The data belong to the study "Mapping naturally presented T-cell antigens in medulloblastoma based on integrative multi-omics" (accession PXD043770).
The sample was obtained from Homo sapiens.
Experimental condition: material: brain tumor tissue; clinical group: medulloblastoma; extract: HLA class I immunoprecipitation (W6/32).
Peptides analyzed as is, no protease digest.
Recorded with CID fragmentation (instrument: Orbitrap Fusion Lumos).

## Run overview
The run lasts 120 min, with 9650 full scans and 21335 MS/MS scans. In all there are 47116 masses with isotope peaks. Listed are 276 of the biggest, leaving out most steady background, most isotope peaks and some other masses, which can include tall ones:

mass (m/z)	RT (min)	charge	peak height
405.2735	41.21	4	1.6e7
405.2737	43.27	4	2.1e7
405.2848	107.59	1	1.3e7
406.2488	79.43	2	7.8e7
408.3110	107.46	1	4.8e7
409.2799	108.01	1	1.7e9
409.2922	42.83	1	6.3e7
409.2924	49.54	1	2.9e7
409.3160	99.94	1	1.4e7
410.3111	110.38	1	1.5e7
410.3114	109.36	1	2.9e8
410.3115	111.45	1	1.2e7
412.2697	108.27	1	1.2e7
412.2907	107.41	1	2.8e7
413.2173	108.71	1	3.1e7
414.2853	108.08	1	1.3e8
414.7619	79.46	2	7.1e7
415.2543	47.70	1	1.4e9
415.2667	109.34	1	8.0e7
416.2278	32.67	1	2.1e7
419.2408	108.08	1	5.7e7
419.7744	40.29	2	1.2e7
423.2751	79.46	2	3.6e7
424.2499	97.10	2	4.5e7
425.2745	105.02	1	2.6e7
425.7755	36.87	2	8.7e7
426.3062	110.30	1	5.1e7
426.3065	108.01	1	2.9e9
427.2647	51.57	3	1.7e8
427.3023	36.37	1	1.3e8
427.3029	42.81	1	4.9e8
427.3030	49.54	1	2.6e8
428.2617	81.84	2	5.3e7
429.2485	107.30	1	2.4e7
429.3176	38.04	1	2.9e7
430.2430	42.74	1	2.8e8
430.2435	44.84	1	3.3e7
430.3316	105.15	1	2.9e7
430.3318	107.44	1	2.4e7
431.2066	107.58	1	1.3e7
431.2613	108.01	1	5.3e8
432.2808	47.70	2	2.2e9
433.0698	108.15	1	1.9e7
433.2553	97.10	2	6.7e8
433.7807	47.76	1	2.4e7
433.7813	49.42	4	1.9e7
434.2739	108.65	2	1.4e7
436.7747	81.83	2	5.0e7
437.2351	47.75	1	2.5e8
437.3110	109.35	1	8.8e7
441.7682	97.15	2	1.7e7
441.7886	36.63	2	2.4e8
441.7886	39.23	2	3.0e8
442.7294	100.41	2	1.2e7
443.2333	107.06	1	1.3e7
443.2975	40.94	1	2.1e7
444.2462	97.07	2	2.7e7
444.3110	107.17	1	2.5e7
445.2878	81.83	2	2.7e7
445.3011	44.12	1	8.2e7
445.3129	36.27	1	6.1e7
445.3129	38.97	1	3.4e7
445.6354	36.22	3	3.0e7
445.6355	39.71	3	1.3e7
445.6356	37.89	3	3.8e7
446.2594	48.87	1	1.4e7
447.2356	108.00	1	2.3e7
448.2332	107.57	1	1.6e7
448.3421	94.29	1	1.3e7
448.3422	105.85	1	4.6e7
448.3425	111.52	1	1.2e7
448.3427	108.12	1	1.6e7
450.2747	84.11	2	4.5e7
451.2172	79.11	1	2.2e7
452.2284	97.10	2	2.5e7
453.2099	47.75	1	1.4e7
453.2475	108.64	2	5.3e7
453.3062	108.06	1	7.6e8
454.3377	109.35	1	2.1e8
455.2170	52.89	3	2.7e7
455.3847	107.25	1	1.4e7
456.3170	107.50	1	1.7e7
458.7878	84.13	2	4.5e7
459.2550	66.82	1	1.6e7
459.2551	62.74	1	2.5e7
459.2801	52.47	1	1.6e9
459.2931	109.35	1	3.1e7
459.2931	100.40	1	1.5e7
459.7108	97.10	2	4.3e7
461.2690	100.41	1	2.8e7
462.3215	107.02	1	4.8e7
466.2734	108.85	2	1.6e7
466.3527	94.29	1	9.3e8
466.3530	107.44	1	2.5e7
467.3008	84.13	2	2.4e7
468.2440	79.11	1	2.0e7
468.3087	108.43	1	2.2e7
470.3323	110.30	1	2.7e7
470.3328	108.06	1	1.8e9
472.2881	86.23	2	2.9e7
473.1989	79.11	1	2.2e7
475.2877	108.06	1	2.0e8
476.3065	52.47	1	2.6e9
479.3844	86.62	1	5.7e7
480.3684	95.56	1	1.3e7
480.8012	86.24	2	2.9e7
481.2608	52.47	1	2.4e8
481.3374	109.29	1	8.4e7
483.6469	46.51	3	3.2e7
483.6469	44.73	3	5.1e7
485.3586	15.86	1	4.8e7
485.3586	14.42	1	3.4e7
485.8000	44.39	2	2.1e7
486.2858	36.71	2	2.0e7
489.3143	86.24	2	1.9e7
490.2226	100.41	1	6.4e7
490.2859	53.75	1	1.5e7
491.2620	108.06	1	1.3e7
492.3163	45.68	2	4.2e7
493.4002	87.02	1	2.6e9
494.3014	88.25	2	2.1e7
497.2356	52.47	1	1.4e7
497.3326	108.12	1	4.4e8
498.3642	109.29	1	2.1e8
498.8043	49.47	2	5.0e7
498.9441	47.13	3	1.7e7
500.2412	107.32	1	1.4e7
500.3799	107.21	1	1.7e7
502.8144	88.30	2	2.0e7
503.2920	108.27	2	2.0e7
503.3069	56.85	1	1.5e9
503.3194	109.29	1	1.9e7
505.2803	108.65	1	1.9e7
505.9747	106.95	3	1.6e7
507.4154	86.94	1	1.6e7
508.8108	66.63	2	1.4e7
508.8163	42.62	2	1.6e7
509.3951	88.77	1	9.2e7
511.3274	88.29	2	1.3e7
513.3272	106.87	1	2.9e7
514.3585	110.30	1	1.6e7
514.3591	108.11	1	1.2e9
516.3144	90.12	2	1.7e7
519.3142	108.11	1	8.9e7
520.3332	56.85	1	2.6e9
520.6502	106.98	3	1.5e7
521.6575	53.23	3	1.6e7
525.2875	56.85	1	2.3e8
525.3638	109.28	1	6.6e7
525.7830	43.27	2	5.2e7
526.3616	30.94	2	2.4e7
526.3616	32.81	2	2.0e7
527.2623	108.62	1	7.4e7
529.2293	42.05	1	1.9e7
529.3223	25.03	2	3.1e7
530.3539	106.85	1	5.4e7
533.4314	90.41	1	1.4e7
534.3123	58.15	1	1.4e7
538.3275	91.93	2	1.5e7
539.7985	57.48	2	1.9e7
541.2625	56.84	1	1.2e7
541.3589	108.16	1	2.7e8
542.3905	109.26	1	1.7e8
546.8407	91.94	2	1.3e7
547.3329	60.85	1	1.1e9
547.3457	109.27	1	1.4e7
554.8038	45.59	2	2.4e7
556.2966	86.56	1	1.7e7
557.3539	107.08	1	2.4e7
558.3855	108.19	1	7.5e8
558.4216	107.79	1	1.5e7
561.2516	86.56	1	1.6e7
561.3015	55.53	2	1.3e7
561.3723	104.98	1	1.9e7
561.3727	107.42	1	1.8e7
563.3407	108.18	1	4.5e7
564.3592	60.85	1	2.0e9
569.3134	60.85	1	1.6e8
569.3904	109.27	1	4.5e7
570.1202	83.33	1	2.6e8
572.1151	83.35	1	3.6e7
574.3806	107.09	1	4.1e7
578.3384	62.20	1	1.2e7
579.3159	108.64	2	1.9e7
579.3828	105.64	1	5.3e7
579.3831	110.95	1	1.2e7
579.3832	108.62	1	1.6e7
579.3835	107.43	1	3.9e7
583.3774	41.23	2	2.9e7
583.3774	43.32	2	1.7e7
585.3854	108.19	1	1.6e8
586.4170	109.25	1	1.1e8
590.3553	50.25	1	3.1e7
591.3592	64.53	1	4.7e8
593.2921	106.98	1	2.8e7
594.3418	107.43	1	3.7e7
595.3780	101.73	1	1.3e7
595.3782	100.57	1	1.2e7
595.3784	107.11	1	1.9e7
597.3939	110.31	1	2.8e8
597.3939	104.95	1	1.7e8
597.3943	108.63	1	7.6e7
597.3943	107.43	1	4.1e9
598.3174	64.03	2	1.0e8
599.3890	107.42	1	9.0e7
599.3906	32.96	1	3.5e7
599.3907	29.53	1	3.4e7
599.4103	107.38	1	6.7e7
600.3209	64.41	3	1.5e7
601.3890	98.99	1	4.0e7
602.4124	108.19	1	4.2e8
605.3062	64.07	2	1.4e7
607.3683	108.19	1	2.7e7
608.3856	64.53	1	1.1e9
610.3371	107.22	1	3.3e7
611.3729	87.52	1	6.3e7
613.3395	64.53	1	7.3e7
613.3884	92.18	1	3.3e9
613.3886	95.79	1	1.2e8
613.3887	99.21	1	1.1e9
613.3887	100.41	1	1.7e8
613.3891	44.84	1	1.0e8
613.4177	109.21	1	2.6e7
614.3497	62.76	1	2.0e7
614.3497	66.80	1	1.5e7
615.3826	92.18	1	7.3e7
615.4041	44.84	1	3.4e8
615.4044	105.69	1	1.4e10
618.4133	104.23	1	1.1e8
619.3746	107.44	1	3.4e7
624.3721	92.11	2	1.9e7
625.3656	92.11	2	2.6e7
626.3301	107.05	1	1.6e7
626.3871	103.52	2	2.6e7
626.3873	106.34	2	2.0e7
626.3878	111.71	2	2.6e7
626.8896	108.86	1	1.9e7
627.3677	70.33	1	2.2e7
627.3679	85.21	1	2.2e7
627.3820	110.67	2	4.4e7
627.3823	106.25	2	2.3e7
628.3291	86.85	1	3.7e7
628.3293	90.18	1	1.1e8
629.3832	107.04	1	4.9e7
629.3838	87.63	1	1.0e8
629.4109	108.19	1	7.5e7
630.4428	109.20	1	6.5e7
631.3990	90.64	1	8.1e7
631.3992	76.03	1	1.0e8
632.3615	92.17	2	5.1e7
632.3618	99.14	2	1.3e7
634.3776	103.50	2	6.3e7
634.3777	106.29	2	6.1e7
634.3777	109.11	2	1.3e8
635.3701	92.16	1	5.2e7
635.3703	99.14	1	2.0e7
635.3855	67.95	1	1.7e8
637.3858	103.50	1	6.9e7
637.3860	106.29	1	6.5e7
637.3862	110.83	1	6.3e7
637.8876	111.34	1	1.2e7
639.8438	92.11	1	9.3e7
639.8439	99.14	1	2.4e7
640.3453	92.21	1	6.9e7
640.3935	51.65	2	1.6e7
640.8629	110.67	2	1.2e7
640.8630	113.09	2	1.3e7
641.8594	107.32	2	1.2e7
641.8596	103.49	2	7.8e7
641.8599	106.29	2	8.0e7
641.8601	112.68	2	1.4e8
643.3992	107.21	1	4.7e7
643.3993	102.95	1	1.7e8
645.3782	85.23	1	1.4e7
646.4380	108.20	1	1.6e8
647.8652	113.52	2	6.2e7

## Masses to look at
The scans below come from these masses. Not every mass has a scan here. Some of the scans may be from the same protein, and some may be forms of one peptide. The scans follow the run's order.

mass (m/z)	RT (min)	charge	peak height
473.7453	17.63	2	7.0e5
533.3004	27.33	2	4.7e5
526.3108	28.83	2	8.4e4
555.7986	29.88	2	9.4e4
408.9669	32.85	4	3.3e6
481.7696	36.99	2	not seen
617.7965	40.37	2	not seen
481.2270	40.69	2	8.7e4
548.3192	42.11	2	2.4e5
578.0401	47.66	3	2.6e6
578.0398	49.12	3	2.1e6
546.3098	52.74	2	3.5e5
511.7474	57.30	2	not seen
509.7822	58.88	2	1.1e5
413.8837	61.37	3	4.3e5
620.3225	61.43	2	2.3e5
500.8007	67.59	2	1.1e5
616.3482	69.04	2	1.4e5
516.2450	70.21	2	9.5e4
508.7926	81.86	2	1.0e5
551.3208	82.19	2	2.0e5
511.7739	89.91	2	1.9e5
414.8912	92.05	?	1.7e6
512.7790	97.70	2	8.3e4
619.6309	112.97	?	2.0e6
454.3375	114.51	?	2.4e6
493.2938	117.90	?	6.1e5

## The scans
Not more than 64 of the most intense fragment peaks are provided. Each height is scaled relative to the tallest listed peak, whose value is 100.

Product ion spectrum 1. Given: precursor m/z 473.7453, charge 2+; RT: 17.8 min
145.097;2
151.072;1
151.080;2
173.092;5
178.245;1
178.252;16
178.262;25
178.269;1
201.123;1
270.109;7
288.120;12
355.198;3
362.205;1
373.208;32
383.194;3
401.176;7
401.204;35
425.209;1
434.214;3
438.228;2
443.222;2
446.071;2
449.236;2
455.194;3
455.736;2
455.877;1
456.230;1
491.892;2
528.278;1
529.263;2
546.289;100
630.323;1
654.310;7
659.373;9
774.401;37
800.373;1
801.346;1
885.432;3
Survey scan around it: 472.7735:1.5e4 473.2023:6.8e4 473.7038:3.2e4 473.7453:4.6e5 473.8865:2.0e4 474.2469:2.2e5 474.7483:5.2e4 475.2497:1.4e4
Proposed peptide: ATDIPSSQK (99%)
Annotation: 145.097 [a2], 173.092 [b2], 270.109 [b3-H2O], 288.120 [b3], 362.205 [y3], 373.208 [a4], 383.194 [b4-H2O], 401.204 [b4], 438.228 [y8++], 449.236 [y4], 528.278 [y5-H2O], 529.263 [y5-NH3], 546.289 [y5], 654.310 [b7-H2O], 659.373 [y6], 774.401 [y7], 800.373 [b8]

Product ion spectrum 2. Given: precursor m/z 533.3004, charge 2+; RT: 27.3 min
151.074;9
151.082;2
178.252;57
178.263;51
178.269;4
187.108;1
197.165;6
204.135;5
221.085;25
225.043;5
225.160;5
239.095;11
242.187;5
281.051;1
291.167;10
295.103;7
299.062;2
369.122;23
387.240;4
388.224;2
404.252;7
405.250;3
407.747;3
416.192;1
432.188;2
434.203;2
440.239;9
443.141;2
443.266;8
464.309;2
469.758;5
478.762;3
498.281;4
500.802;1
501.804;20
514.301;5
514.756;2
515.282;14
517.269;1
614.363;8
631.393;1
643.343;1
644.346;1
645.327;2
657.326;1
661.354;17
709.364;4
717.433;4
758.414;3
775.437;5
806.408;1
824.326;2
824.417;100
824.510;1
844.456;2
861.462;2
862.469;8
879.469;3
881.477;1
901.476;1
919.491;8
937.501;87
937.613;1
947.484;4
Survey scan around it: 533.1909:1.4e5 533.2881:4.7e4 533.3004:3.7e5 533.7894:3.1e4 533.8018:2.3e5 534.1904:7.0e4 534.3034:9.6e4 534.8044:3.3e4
Proposed peptide: KLYEQLSGK (99%)
Annotation: 187.108 [y2-NH3], 204.135 [y2], 225.160 [b2-NH3], 242.187 [b2], 291.167 [y3], 387.240 [b3-H2O], 388.224 [b6++], 404.252 [y4], 405.250 [b3], 514.301 [y5-H2O], 515.282 [y5-NH3], 517.269 [b4-NH3], 643.343 [y6-H2O], 644.346 [b5-H2O], 645.327 [b5-NH3], 661.354 [y6], 758.414 [b6-NH3], 775.437 [b6], 806.408 [y7-H2O], 824.417 [y7], 844.456 [b7-H2O], 862.469 [b7], 901.476 [b8-H2O], 919.491 [b8], 937.501 [y8]

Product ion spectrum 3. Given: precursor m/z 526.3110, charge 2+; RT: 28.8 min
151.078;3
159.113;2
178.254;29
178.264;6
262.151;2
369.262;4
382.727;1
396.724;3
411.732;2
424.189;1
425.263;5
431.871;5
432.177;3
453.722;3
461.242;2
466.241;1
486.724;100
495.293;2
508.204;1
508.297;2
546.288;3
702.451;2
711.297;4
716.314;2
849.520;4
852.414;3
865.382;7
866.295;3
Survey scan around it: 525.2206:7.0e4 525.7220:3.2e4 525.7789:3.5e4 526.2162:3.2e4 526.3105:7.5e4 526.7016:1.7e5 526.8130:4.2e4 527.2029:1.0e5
Proposed peptide: TTFTKIVNK (90%)
Annotation: 425.263 [y7++], 702.451 [y6], 849.520 [y7]

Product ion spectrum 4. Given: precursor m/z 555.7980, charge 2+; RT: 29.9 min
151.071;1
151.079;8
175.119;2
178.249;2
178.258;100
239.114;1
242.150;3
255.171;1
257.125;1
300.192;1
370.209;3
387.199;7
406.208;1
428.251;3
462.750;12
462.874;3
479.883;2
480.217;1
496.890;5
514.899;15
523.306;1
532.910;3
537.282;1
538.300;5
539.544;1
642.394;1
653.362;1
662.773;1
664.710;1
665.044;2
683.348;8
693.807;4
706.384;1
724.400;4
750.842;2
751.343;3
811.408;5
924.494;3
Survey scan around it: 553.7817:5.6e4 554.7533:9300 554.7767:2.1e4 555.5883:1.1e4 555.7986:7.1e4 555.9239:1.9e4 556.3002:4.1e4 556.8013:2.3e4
Proposed peptide: SVIQQPAPDR (99%)
Annotation: 175.119 [y1], 300.192 [b3], 370.209 [int IQQ], 387.199 [y3], 406.208 [y7++], 428.251 [b4], 462.750 [y8++], 537.282 [y5-H2O], 538.300 [b5-H2O], 653.362 [b6], 683.348 [y6], 706.384 [b7-H2O], 724.400 [b7], 811.408 [y7], 924.494 [y8]

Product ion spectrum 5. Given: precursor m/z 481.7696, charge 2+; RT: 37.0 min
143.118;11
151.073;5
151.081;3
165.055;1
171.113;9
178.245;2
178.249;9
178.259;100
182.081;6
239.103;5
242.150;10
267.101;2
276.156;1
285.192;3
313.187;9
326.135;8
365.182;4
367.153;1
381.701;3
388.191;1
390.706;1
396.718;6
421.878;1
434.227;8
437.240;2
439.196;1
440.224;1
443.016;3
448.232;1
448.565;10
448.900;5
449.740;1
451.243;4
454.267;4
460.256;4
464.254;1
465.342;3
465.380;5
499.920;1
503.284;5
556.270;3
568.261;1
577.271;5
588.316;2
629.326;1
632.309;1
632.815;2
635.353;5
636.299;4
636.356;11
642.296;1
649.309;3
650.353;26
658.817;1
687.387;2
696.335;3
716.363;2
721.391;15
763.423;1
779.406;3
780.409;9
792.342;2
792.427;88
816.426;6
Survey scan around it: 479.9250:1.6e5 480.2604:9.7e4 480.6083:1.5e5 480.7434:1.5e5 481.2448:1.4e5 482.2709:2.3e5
Proposed peptide: AVAAFQVEK (99%)
Annotation: 143.118 [a2], 171.113 [b2], 242.150 [b3], 276.156 [y2], 285.192 [a4], 313.187 [b4], 396.718 [y7++], 460.256 [b5], 503.284 [y4], 588.316 [b6], 650.353 [y5], 687.387 [b7], 721.391 [y6], 792.427 [y7], 816.426 [b8]

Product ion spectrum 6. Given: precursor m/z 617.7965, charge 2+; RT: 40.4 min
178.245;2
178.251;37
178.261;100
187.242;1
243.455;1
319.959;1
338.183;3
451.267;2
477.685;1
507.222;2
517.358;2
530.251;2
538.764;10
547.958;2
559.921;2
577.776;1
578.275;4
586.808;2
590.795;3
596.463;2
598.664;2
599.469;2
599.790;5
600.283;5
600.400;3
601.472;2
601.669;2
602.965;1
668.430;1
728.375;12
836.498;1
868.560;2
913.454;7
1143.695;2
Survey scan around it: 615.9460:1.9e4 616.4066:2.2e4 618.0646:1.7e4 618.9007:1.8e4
Proposed peptide: ASYGQGGYLYR (99%)
Annotation: 338.183 [y2], 451.267 [y3], 507.222 [b5], 530.251 [y9-NH3++], 538.764 [y9++], 728.375 [y6], 913.454 [y8]

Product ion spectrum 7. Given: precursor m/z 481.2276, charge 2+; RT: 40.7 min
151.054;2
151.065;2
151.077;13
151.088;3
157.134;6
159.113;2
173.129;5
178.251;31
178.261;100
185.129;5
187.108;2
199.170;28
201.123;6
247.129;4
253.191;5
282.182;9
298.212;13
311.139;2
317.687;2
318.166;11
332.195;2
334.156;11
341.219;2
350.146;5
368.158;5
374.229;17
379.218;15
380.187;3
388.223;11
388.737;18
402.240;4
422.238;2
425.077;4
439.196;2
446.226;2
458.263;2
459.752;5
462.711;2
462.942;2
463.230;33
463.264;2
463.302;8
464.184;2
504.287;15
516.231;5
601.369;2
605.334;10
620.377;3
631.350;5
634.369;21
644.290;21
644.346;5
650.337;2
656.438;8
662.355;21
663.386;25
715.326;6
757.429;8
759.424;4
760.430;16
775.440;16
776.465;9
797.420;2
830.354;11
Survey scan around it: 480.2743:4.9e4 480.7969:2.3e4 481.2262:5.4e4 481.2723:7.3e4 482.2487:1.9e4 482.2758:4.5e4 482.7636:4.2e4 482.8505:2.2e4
Proposed peptide: ISDEAQADL (90%)
Annotation: 173.129 [a2], 201.123 [b2], 247.129 [y2], 318.166 [y3], 446.226 [y4], 516.231 [b5], 644.290 [b6], 715.326 [b7], 830.354 [b8]

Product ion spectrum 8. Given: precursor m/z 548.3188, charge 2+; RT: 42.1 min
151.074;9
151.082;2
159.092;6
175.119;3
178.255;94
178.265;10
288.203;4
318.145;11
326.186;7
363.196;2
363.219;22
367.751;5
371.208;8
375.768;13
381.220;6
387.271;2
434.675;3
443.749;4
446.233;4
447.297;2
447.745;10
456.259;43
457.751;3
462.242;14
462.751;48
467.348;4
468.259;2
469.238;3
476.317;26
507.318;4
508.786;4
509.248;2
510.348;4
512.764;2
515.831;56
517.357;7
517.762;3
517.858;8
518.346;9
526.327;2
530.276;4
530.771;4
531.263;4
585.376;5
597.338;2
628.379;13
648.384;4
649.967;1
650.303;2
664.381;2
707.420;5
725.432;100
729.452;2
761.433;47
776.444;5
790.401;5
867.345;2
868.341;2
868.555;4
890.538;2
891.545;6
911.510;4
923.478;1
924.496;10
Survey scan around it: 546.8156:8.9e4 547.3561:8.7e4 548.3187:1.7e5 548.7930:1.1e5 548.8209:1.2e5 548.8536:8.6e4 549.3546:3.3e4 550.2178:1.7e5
Proposed peptide: ALWPPVREK (99%)
Annotation: 159.092 [Imm-W], 363.219 [y6++], 371.208 [b3], 447.745 [y7-NH3++], 456.259 [y7++], 468.259 [b4], 628.379 [y5], 664.381 [b6], 707.420 [y6-H2O], 725.432 [y6], 911.510 [y7]

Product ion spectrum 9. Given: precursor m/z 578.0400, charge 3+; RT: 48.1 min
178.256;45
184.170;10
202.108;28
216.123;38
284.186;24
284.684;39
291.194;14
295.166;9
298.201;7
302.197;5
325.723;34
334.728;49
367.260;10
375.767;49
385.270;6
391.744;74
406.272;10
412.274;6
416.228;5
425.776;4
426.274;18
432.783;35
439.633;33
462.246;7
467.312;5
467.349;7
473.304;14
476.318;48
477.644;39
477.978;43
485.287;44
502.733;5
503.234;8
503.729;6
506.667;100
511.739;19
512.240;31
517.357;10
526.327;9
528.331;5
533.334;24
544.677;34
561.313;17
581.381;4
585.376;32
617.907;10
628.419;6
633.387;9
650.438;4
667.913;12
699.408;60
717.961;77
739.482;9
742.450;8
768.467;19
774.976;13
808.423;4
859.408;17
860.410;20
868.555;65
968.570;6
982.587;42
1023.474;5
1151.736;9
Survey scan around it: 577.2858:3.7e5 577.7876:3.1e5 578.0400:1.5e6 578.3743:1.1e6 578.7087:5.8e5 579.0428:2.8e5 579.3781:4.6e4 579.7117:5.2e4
Proposed peptide: LLAPVRLTGLVTVLGPL (50%)
Annotation: 325.723 [b6++], 617.907 [b12++], 650.438 [b6], 717.961 [y14++], 868.555 [y9]

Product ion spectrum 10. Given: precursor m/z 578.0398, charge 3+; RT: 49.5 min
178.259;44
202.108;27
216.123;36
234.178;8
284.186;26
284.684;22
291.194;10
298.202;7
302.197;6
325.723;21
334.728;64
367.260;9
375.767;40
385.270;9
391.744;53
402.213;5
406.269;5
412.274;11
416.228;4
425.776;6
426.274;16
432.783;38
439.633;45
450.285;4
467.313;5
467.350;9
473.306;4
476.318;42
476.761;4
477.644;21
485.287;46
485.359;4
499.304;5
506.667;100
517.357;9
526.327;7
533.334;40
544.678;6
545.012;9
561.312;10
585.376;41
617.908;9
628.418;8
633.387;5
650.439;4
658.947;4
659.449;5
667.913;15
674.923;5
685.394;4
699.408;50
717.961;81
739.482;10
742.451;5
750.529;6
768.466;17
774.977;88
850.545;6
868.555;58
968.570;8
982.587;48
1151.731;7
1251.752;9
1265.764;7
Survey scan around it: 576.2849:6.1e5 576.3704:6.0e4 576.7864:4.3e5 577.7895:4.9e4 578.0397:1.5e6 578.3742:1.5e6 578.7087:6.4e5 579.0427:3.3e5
Proposed peptide: LLAPVRLTGLVTVLGPL (60%)
Annotation: 325.723 [b6++], 617.908 [b12++], 650.439 [b6], 717.961 [y14++], 850.545 [y9-H2O], 868.555 [y9]

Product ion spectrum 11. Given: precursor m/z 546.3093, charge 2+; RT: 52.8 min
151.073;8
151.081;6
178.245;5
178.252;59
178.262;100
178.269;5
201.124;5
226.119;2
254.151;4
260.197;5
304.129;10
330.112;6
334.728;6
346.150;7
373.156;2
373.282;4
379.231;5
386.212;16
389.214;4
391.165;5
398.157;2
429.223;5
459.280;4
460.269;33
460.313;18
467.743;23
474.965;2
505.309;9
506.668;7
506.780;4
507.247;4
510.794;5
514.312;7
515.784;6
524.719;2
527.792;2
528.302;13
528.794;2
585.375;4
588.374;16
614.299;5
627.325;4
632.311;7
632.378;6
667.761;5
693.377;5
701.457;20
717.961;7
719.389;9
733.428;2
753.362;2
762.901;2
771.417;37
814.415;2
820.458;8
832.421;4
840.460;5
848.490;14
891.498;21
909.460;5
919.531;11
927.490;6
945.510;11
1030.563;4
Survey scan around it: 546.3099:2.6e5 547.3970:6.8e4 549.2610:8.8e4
Proposed peptide: ATAM[Oxidation]LQSLLK (99%)
Annotation: 226.119 [b3-H2O], 260.197 [y2], 373.156 [b4-H2O], 373.282 [y3], 391.165 [b4], 460.269 [y8++], 460.313 [y4], 510.794 [y9++], 514.312 [precursor-CH4SO++], 588.374 [y5], 614.299 [b6-H2O], 632.311 [b6], 701.457 [y6], 814.415 [b8-H2O], 832.421 [b8], 848.490 [y7], 919.531 [y8], 927.490 [b9-H2O], 945.510 [b9]

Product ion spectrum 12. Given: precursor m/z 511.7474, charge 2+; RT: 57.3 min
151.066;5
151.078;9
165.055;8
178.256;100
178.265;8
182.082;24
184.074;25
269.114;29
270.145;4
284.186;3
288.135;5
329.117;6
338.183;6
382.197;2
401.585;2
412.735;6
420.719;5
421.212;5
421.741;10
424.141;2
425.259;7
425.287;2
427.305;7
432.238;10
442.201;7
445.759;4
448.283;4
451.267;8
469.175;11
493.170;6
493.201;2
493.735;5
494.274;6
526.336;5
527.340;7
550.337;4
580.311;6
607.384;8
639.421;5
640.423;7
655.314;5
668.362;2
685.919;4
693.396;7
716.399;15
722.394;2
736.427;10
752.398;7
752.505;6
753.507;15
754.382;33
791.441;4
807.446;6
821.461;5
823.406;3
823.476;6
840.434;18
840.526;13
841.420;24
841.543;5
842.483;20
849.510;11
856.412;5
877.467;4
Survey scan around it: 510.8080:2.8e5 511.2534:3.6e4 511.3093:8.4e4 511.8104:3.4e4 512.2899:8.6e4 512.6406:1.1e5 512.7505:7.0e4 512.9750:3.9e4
Proposed peptide: M[Oxidation]PAPEIVSY (90%)
Annotation: 182.082 [y1], 269.114 [y2], 288.135 [a3], 655.314 [b6], 754.382 [b7], 823.406 [b8-H2O], 841.420 [b8]
Looks chimeric with: KVANIILSY, charge 2, m/z 510.81; its peaks: 382.197 [y3], 526.336 [b5], 639.421 [b6], 752.505 [b7]

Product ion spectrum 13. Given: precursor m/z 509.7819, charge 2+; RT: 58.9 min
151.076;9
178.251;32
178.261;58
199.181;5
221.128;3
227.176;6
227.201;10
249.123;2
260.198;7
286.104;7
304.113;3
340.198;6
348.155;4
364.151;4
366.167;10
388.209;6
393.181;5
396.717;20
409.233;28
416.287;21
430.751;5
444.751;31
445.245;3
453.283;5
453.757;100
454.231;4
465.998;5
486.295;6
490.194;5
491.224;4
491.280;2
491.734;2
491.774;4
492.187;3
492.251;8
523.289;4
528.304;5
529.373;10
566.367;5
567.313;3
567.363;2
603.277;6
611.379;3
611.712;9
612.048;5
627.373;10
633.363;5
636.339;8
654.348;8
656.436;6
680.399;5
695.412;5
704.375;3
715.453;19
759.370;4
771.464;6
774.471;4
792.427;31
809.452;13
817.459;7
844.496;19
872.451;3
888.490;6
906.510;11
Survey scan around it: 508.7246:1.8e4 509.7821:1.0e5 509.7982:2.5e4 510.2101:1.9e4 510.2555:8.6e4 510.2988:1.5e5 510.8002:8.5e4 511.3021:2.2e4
Proposed peptide: SSEWLGVLK (99%)
Annotation: 260.198 [y2], 286.104 [b3-H2O], 304.113 [b3], 416.287 [y4], 490.194 [b4], 529.373 [y5], 603.277 [b5], 715.453 [y6], 759.370 [b7], 844.496 [y7], 872.451 [b8]
Looks chimeric with: IPNEIIHAL, charge 2, m/z 510.30; its peaks: 340.198 [y3], 453.283 [y4], 454.231 [b4], 566.367 [y5], 567.313 [b5], 680.399 [b6], 695.412 [y6], 809.452 [y7], 817.459 [b7], 906.510 [y8]

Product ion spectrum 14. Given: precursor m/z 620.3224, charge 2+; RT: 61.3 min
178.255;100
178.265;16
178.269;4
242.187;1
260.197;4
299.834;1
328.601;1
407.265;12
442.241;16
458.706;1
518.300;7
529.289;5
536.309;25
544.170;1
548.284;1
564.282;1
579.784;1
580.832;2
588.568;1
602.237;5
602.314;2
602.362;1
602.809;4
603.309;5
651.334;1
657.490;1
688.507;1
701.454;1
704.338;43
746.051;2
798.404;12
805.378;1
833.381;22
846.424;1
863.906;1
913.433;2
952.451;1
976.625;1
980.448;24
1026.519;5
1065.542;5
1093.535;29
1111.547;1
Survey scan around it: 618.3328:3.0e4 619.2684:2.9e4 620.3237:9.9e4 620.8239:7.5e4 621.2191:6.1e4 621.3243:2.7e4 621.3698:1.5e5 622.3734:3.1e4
Proposed peptide: GRIDFDEFLK (99%)
Annotation: 242.187 [y2-H2O], 260.197 [y2], 407.265 [y3], 442.241 [b4], 518.300 [y4-H2O], 536.309 [y4], 651.334 [y5], 704.338 [b6], 798.404 [y6], 833.381 [b7], 913.433 [y7], 952.451 [a8], 980.448 [b8], 1026.519 [y8], 1065.542 [a9], 1093.535 [b9]

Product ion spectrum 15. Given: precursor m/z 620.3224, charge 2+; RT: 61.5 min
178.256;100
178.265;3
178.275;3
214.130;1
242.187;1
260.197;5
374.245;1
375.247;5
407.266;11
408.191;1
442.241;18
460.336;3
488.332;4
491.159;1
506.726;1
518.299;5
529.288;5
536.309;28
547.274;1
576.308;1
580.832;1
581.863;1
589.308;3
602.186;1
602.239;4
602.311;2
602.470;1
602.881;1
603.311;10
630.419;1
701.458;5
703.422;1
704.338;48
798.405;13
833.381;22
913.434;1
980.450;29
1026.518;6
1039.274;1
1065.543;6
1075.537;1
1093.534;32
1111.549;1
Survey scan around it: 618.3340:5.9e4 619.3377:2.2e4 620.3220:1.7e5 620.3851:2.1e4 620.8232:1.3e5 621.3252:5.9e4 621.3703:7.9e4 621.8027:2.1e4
Same precursor as scan 14 and at about the same time. The peaks in common include scan 14's b8, b9, y2, y3, y4, y6, y7 and y8.
Proposed peptide: GRIDFDEFLK (99%)
Annotation: 214.130 [b2], 242.187 [y2-H2O], 260.197 [y2], 407.266 [y3], 408.191 [b7-H2O++], 442.241 [b4], 518.299 [y4-H2O], 536.309 [y4], 547.274 [b9++], 589.308 [b5], 704.338 [b6], 798.405 [y6], 833.381 [b7], 913.434 [y7], 980.450 [b8], 1026.518 [y8], 1065.543 [a9], 1093.534 [b9]

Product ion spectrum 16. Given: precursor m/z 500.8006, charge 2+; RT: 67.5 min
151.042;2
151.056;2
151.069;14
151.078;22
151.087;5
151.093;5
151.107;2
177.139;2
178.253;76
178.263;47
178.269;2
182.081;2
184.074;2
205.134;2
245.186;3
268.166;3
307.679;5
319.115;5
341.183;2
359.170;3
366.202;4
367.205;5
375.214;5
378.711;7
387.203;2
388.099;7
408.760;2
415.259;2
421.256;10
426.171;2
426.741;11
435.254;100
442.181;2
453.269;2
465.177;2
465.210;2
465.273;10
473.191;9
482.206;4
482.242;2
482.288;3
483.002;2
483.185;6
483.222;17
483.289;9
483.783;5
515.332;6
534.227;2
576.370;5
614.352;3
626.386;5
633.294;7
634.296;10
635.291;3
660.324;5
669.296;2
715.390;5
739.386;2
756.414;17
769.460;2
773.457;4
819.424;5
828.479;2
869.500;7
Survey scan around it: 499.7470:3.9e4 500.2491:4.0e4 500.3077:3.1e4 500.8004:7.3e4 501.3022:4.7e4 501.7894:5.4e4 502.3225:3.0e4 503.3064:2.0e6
Proposed peptide: ARFPGNLLL (85%)
Annotation: 245.186 [y2], 375.214 [b3], 378.711 [b7++], 426.741 [b8-NH3++], 435.254 [b8++], 626.386 [y6], 739.386 [b7-NH3], 756.414 [b7], 773.457 [y7], 869.500 [b8]

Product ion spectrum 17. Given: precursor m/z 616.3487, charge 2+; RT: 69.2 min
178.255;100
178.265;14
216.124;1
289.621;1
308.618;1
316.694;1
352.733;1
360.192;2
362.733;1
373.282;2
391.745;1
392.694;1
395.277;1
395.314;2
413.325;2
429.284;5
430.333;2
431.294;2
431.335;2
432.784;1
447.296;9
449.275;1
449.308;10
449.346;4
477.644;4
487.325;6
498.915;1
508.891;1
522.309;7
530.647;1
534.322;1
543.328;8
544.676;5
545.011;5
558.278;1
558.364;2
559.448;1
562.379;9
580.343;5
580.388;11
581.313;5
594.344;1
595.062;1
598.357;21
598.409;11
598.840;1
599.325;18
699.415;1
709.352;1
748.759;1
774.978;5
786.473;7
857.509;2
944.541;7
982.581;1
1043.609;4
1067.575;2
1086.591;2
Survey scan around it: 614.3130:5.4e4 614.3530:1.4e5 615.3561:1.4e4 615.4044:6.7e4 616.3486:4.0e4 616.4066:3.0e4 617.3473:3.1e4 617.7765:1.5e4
Proposed peptide: STVSADLANLLK (90%)
Annotation: 373.282 [y3], 487.325 [y4], 522.309 [y10++], 558.364 [y5], 786.473 [y7], 857.509 [y8], 944.541 [y9], 1043.609 [y10], 1067.575 [b11-H2O]

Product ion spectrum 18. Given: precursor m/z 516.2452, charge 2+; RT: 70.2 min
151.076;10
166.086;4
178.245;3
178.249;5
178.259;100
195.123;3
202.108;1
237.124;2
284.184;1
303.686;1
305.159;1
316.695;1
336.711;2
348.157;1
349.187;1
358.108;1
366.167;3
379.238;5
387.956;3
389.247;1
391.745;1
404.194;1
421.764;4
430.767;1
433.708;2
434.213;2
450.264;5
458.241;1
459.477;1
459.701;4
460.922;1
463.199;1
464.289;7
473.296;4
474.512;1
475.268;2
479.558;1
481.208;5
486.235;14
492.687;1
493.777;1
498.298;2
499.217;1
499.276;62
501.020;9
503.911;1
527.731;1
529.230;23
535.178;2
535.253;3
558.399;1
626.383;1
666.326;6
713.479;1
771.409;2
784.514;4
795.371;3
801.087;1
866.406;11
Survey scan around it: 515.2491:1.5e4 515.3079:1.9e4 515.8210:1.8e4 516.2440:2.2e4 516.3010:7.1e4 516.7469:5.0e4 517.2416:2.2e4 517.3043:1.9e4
Proposed peptide: FAANVYEAF (99%)
Annotation: 166.086 [y1], 237.124 [y2], 348.157 [y3-H2O], 366.167 [y3], 404.194 [b4], 486.235 [b5-NH3], 529.230 [y4], 666.326 [b6], 795.371 [b7], 866.406 [b8]

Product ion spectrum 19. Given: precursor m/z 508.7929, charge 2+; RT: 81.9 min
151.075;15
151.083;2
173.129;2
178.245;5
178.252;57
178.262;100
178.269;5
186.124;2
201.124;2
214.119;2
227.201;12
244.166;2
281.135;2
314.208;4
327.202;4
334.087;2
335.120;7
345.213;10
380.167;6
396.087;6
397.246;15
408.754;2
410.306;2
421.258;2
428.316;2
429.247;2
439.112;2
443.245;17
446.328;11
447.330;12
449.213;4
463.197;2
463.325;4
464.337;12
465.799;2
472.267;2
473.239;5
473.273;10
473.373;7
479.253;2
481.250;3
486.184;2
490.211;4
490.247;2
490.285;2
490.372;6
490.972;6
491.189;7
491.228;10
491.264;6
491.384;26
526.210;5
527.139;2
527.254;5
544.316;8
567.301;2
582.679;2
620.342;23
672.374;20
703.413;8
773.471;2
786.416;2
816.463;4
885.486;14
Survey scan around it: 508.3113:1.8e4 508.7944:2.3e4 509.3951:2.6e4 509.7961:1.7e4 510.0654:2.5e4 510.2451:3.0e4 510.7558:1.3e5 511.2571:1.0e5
Proposed peptide: SLPVFQNVL (99%)
Annotation: 173.129 [a2], 201.124 [b2], 327.202 [y3-H2O], 345.213 [y3], 397.246 [b4], 473.273 [y4], 544.316 [b5], 620.342 [y5], 672.374 [b6], 786.416 [b7], 816.463 [y7], 885.486 [b8]

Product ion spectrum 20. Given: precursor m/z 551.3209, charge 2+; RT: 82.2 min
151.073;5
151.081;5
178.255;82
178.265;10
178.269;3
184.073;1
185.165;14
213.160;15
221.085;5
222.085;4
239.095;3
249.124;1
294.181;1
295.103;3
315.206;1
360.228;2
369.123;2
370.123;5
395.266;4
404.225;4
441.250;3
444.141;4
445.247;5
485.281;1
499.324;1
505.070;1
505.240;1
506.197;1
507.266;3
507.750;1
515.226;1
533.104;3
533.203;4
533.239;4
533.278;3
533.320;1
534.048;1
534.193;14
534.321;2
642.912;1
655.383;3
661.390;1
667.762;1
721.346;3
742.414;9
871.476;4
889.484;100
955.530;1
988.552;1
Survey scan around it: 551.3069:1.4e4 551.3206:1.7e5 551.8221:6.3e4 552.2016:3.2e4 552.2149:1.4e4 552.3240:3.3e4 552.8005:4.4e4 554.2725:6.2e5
Proposed peptide: IVFSLTFFK (99%)
Annotation: 185.165 [a2], 213.160 [b2], 249.124 [int TF], 294.181 [y2], 360.228 [b3], 441.250 [y3], 445.247 [y7++], 655.383 [y5], 661.390 [b6], 742.414 [y6], 871.476 [y7-H2O], 889.484 [y7], 955.530 [b8], 988.552 [y8]

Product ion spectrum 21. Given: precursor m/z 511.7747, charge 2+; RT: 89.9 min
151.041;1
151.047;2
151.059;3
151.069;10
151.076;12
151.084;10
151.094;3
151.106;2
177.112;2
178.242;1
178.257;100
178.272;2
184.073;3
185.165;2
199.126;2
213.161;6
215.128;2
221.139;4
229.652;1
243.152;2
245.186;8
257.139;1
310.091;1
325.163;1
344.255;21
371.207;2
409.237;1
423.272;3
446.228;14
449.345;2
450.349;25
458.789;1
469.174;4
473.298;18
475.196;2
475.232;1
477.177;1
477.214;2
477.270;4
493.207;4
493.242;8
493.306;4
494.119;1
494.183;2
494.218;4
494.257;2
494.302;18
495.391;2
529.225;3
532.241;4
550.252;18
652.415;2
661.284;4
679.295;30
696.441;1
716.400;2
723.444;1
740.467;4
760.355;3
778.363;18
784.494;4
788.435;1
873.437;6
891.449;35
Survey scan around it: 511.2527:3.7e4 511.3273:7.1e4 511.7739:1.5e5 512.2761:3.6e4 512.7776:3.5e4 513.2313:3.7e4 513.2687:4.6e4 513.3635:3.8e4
Proposed peptide: SFDSLEVLL (99%)
Annotation: 245.186 [y2], 344.255 [y3], 473.298 [y4], 532.241 [b5-H2O], 550.252 [b5], 661.284 [b6-H2O], 679.295 [b6], 760.355 [b7-H2O], 778.363 [b7], 788.435 [y7], 873.437 [b8-H2O], 891.449 [b8]

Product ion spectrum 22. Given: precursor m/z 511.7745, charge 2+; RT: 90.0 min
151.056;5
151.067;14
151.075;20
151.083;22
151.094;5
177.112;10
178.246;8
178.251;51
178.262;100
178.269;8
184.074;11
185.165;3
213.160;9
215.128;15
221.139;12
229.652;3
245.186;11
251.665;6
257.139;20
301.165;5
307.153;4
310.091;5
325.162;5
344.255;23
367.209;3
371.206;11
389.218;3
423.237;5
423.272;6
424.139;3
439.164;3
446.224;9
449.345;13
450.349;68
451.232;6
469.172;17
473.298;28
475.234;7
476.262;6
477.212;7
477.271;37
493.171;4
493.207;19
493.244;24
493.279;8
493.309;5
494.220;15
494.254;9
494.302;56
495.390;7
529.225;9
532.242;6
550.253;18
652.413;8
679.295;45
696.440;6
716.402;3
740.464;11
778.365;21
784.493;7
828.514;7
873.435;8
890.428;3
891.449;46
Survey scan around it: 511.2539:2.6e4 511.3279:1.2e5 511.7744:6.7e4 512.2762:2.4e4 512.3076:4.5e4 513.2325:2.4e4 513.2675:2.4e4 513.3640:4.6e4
The same precursor as scan 21 and at about the same time. Shared peaks include that scan's b5, b6, b7, b8, y2, y3 and y4.
Proposed peptide: SFDSLEVLL (99%)
Annotation: 245.186 [y2], 344.255 [y3], 473.298 [y4], 532.242 [b5-H2O], 550.253 [b5], 679.295 [b6], 778.365 [b7], 873.435 [b8-H2O], 891.449 [b8]

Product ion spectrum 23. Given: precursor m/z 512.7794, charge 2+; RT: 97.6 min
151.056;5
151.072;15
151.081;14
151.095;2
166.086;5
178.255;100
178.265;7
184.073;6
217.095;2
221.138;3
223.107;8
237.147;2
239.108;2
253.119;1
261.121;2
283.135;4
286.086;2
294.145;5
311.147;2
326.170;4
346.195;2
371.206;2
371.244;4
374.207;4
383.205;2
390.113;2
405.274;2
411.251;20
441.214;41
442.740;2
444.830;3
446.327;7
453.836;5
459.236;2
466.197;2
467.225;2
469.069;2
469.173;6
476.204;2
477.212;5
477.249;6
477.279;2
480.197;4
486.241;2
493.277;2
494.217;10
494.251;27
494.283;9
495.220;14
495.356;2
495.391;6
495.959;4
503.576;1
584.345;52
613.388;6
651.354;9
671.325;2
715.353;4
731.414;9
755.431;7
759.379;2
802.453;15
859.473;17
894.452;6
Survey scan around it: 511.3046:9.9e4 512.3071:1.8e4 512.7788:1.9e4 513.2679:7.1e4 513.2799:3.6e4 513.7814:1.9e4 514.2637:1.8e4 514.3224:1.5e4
Proposed peptide: YPIPIFAGF (99%)
Annotation: 166.086 [y1], 223.107 [y2], 261.121 [b2], 294.145 [y3], 374.207 [b3], 441.214 [y4], 584.345 [b5], 651.354 [y6], 731.414 [b6], 802.453 [b7], 859.473 [b8]

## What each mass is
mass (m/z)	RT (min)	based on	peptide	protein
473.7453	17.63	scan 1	ATDIPSSQK	APC
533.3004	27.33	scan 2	KLYEQLSGK	PEBP1
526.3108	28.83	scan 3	TTFTKIVNK	PRPF8
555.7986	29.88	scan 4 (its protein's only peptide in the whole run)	SVIQQPAPDR	ZSCAN18 (rests on one peptide)
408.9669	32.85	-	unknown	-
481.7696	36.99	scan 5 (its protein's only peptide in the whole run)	AVAAFQVEK	DGAT1 (rests on one peptide)
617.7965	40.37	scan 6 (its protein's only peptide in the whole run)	ASYGQGGYLYR	RPAP1 (rests on one peptide)
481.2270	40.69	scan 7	ISDEAQADL	MYO6
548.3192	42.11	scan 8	ALWPPVREK	TCAF1
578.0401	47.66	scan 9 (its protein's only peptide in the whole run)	LLAPVRLTGLVTVLGPL (uncertain)	WDR97, if the peptide is right (rests on one peptide)
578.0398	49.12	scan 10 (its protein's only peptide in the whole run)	LLAPVRLTGLVTVLGPL (uncertain)	WDR97, if the peptide is right (rests on one peptide)
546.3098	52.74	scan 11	ATAM[Oxidation]LQSLLK	MYO6
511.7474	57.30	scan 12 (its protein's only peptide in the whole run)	M[Oxidation]PAPEIVSY	ZBTB43 (rests on one peptide)
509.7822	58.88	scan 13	SSEWLGVLK	MED12L
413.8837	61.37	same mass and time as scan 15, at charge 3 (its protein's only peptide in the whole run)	GRIDFDEFLK	TNNC2 (rests on one peptide)
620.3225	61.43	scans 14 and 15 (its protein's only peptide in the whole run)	GRIDFDEFLK	TNNC2 (rests on one peptide)
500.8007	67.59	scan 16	ARFPGNLLL	TCAF1
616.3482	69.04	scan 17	STVSADLANLLK	CABIN1
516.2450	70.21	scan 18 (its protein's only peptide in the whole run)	FAANVYEAF	PEX3 (rests on one peptide)
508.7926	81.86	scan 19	SLPVFQNVL	MED12L
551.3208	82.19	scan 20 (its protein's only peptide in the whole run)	IVFSLTFFK	MICOS10 (rests on one peptide)
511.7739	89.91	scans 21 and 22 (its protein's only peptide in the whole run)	SFDSLEVLL	ASTN1 (rests on one peptide)
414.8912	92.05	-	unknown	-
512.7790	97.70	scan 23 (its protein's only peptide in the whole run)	YPIPIFAGF	SLC18A2 (rests on one peptide)
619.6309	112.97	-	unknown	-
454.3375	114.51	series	likely an ethoxylated polymer, in a series 44.026 Da apart in neutral mass	-
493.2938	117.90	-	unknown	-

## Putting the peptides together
- Scans 7 and 11: 2 peptides of Unconventional myosin-VI (MYO6, Q9UM54). These scans cover residues 1024-1032 and 1285-1294 of its 1294 residues.
- Scans 8 and 16: 2 peptides of TRPM8 channel-associated factor 1 (TCAF1, Q9Y4C2). These scans cover residues 377-385 and 801-809 of its 921 residues.
- Scans 13 and 19: 2 peptides of Mediator of RNA polymerase II transcription subunit 12-like protein (MED12L, Q86YW9). These scans cover residues 565-573 and 1046-1054 of its 2145 residues.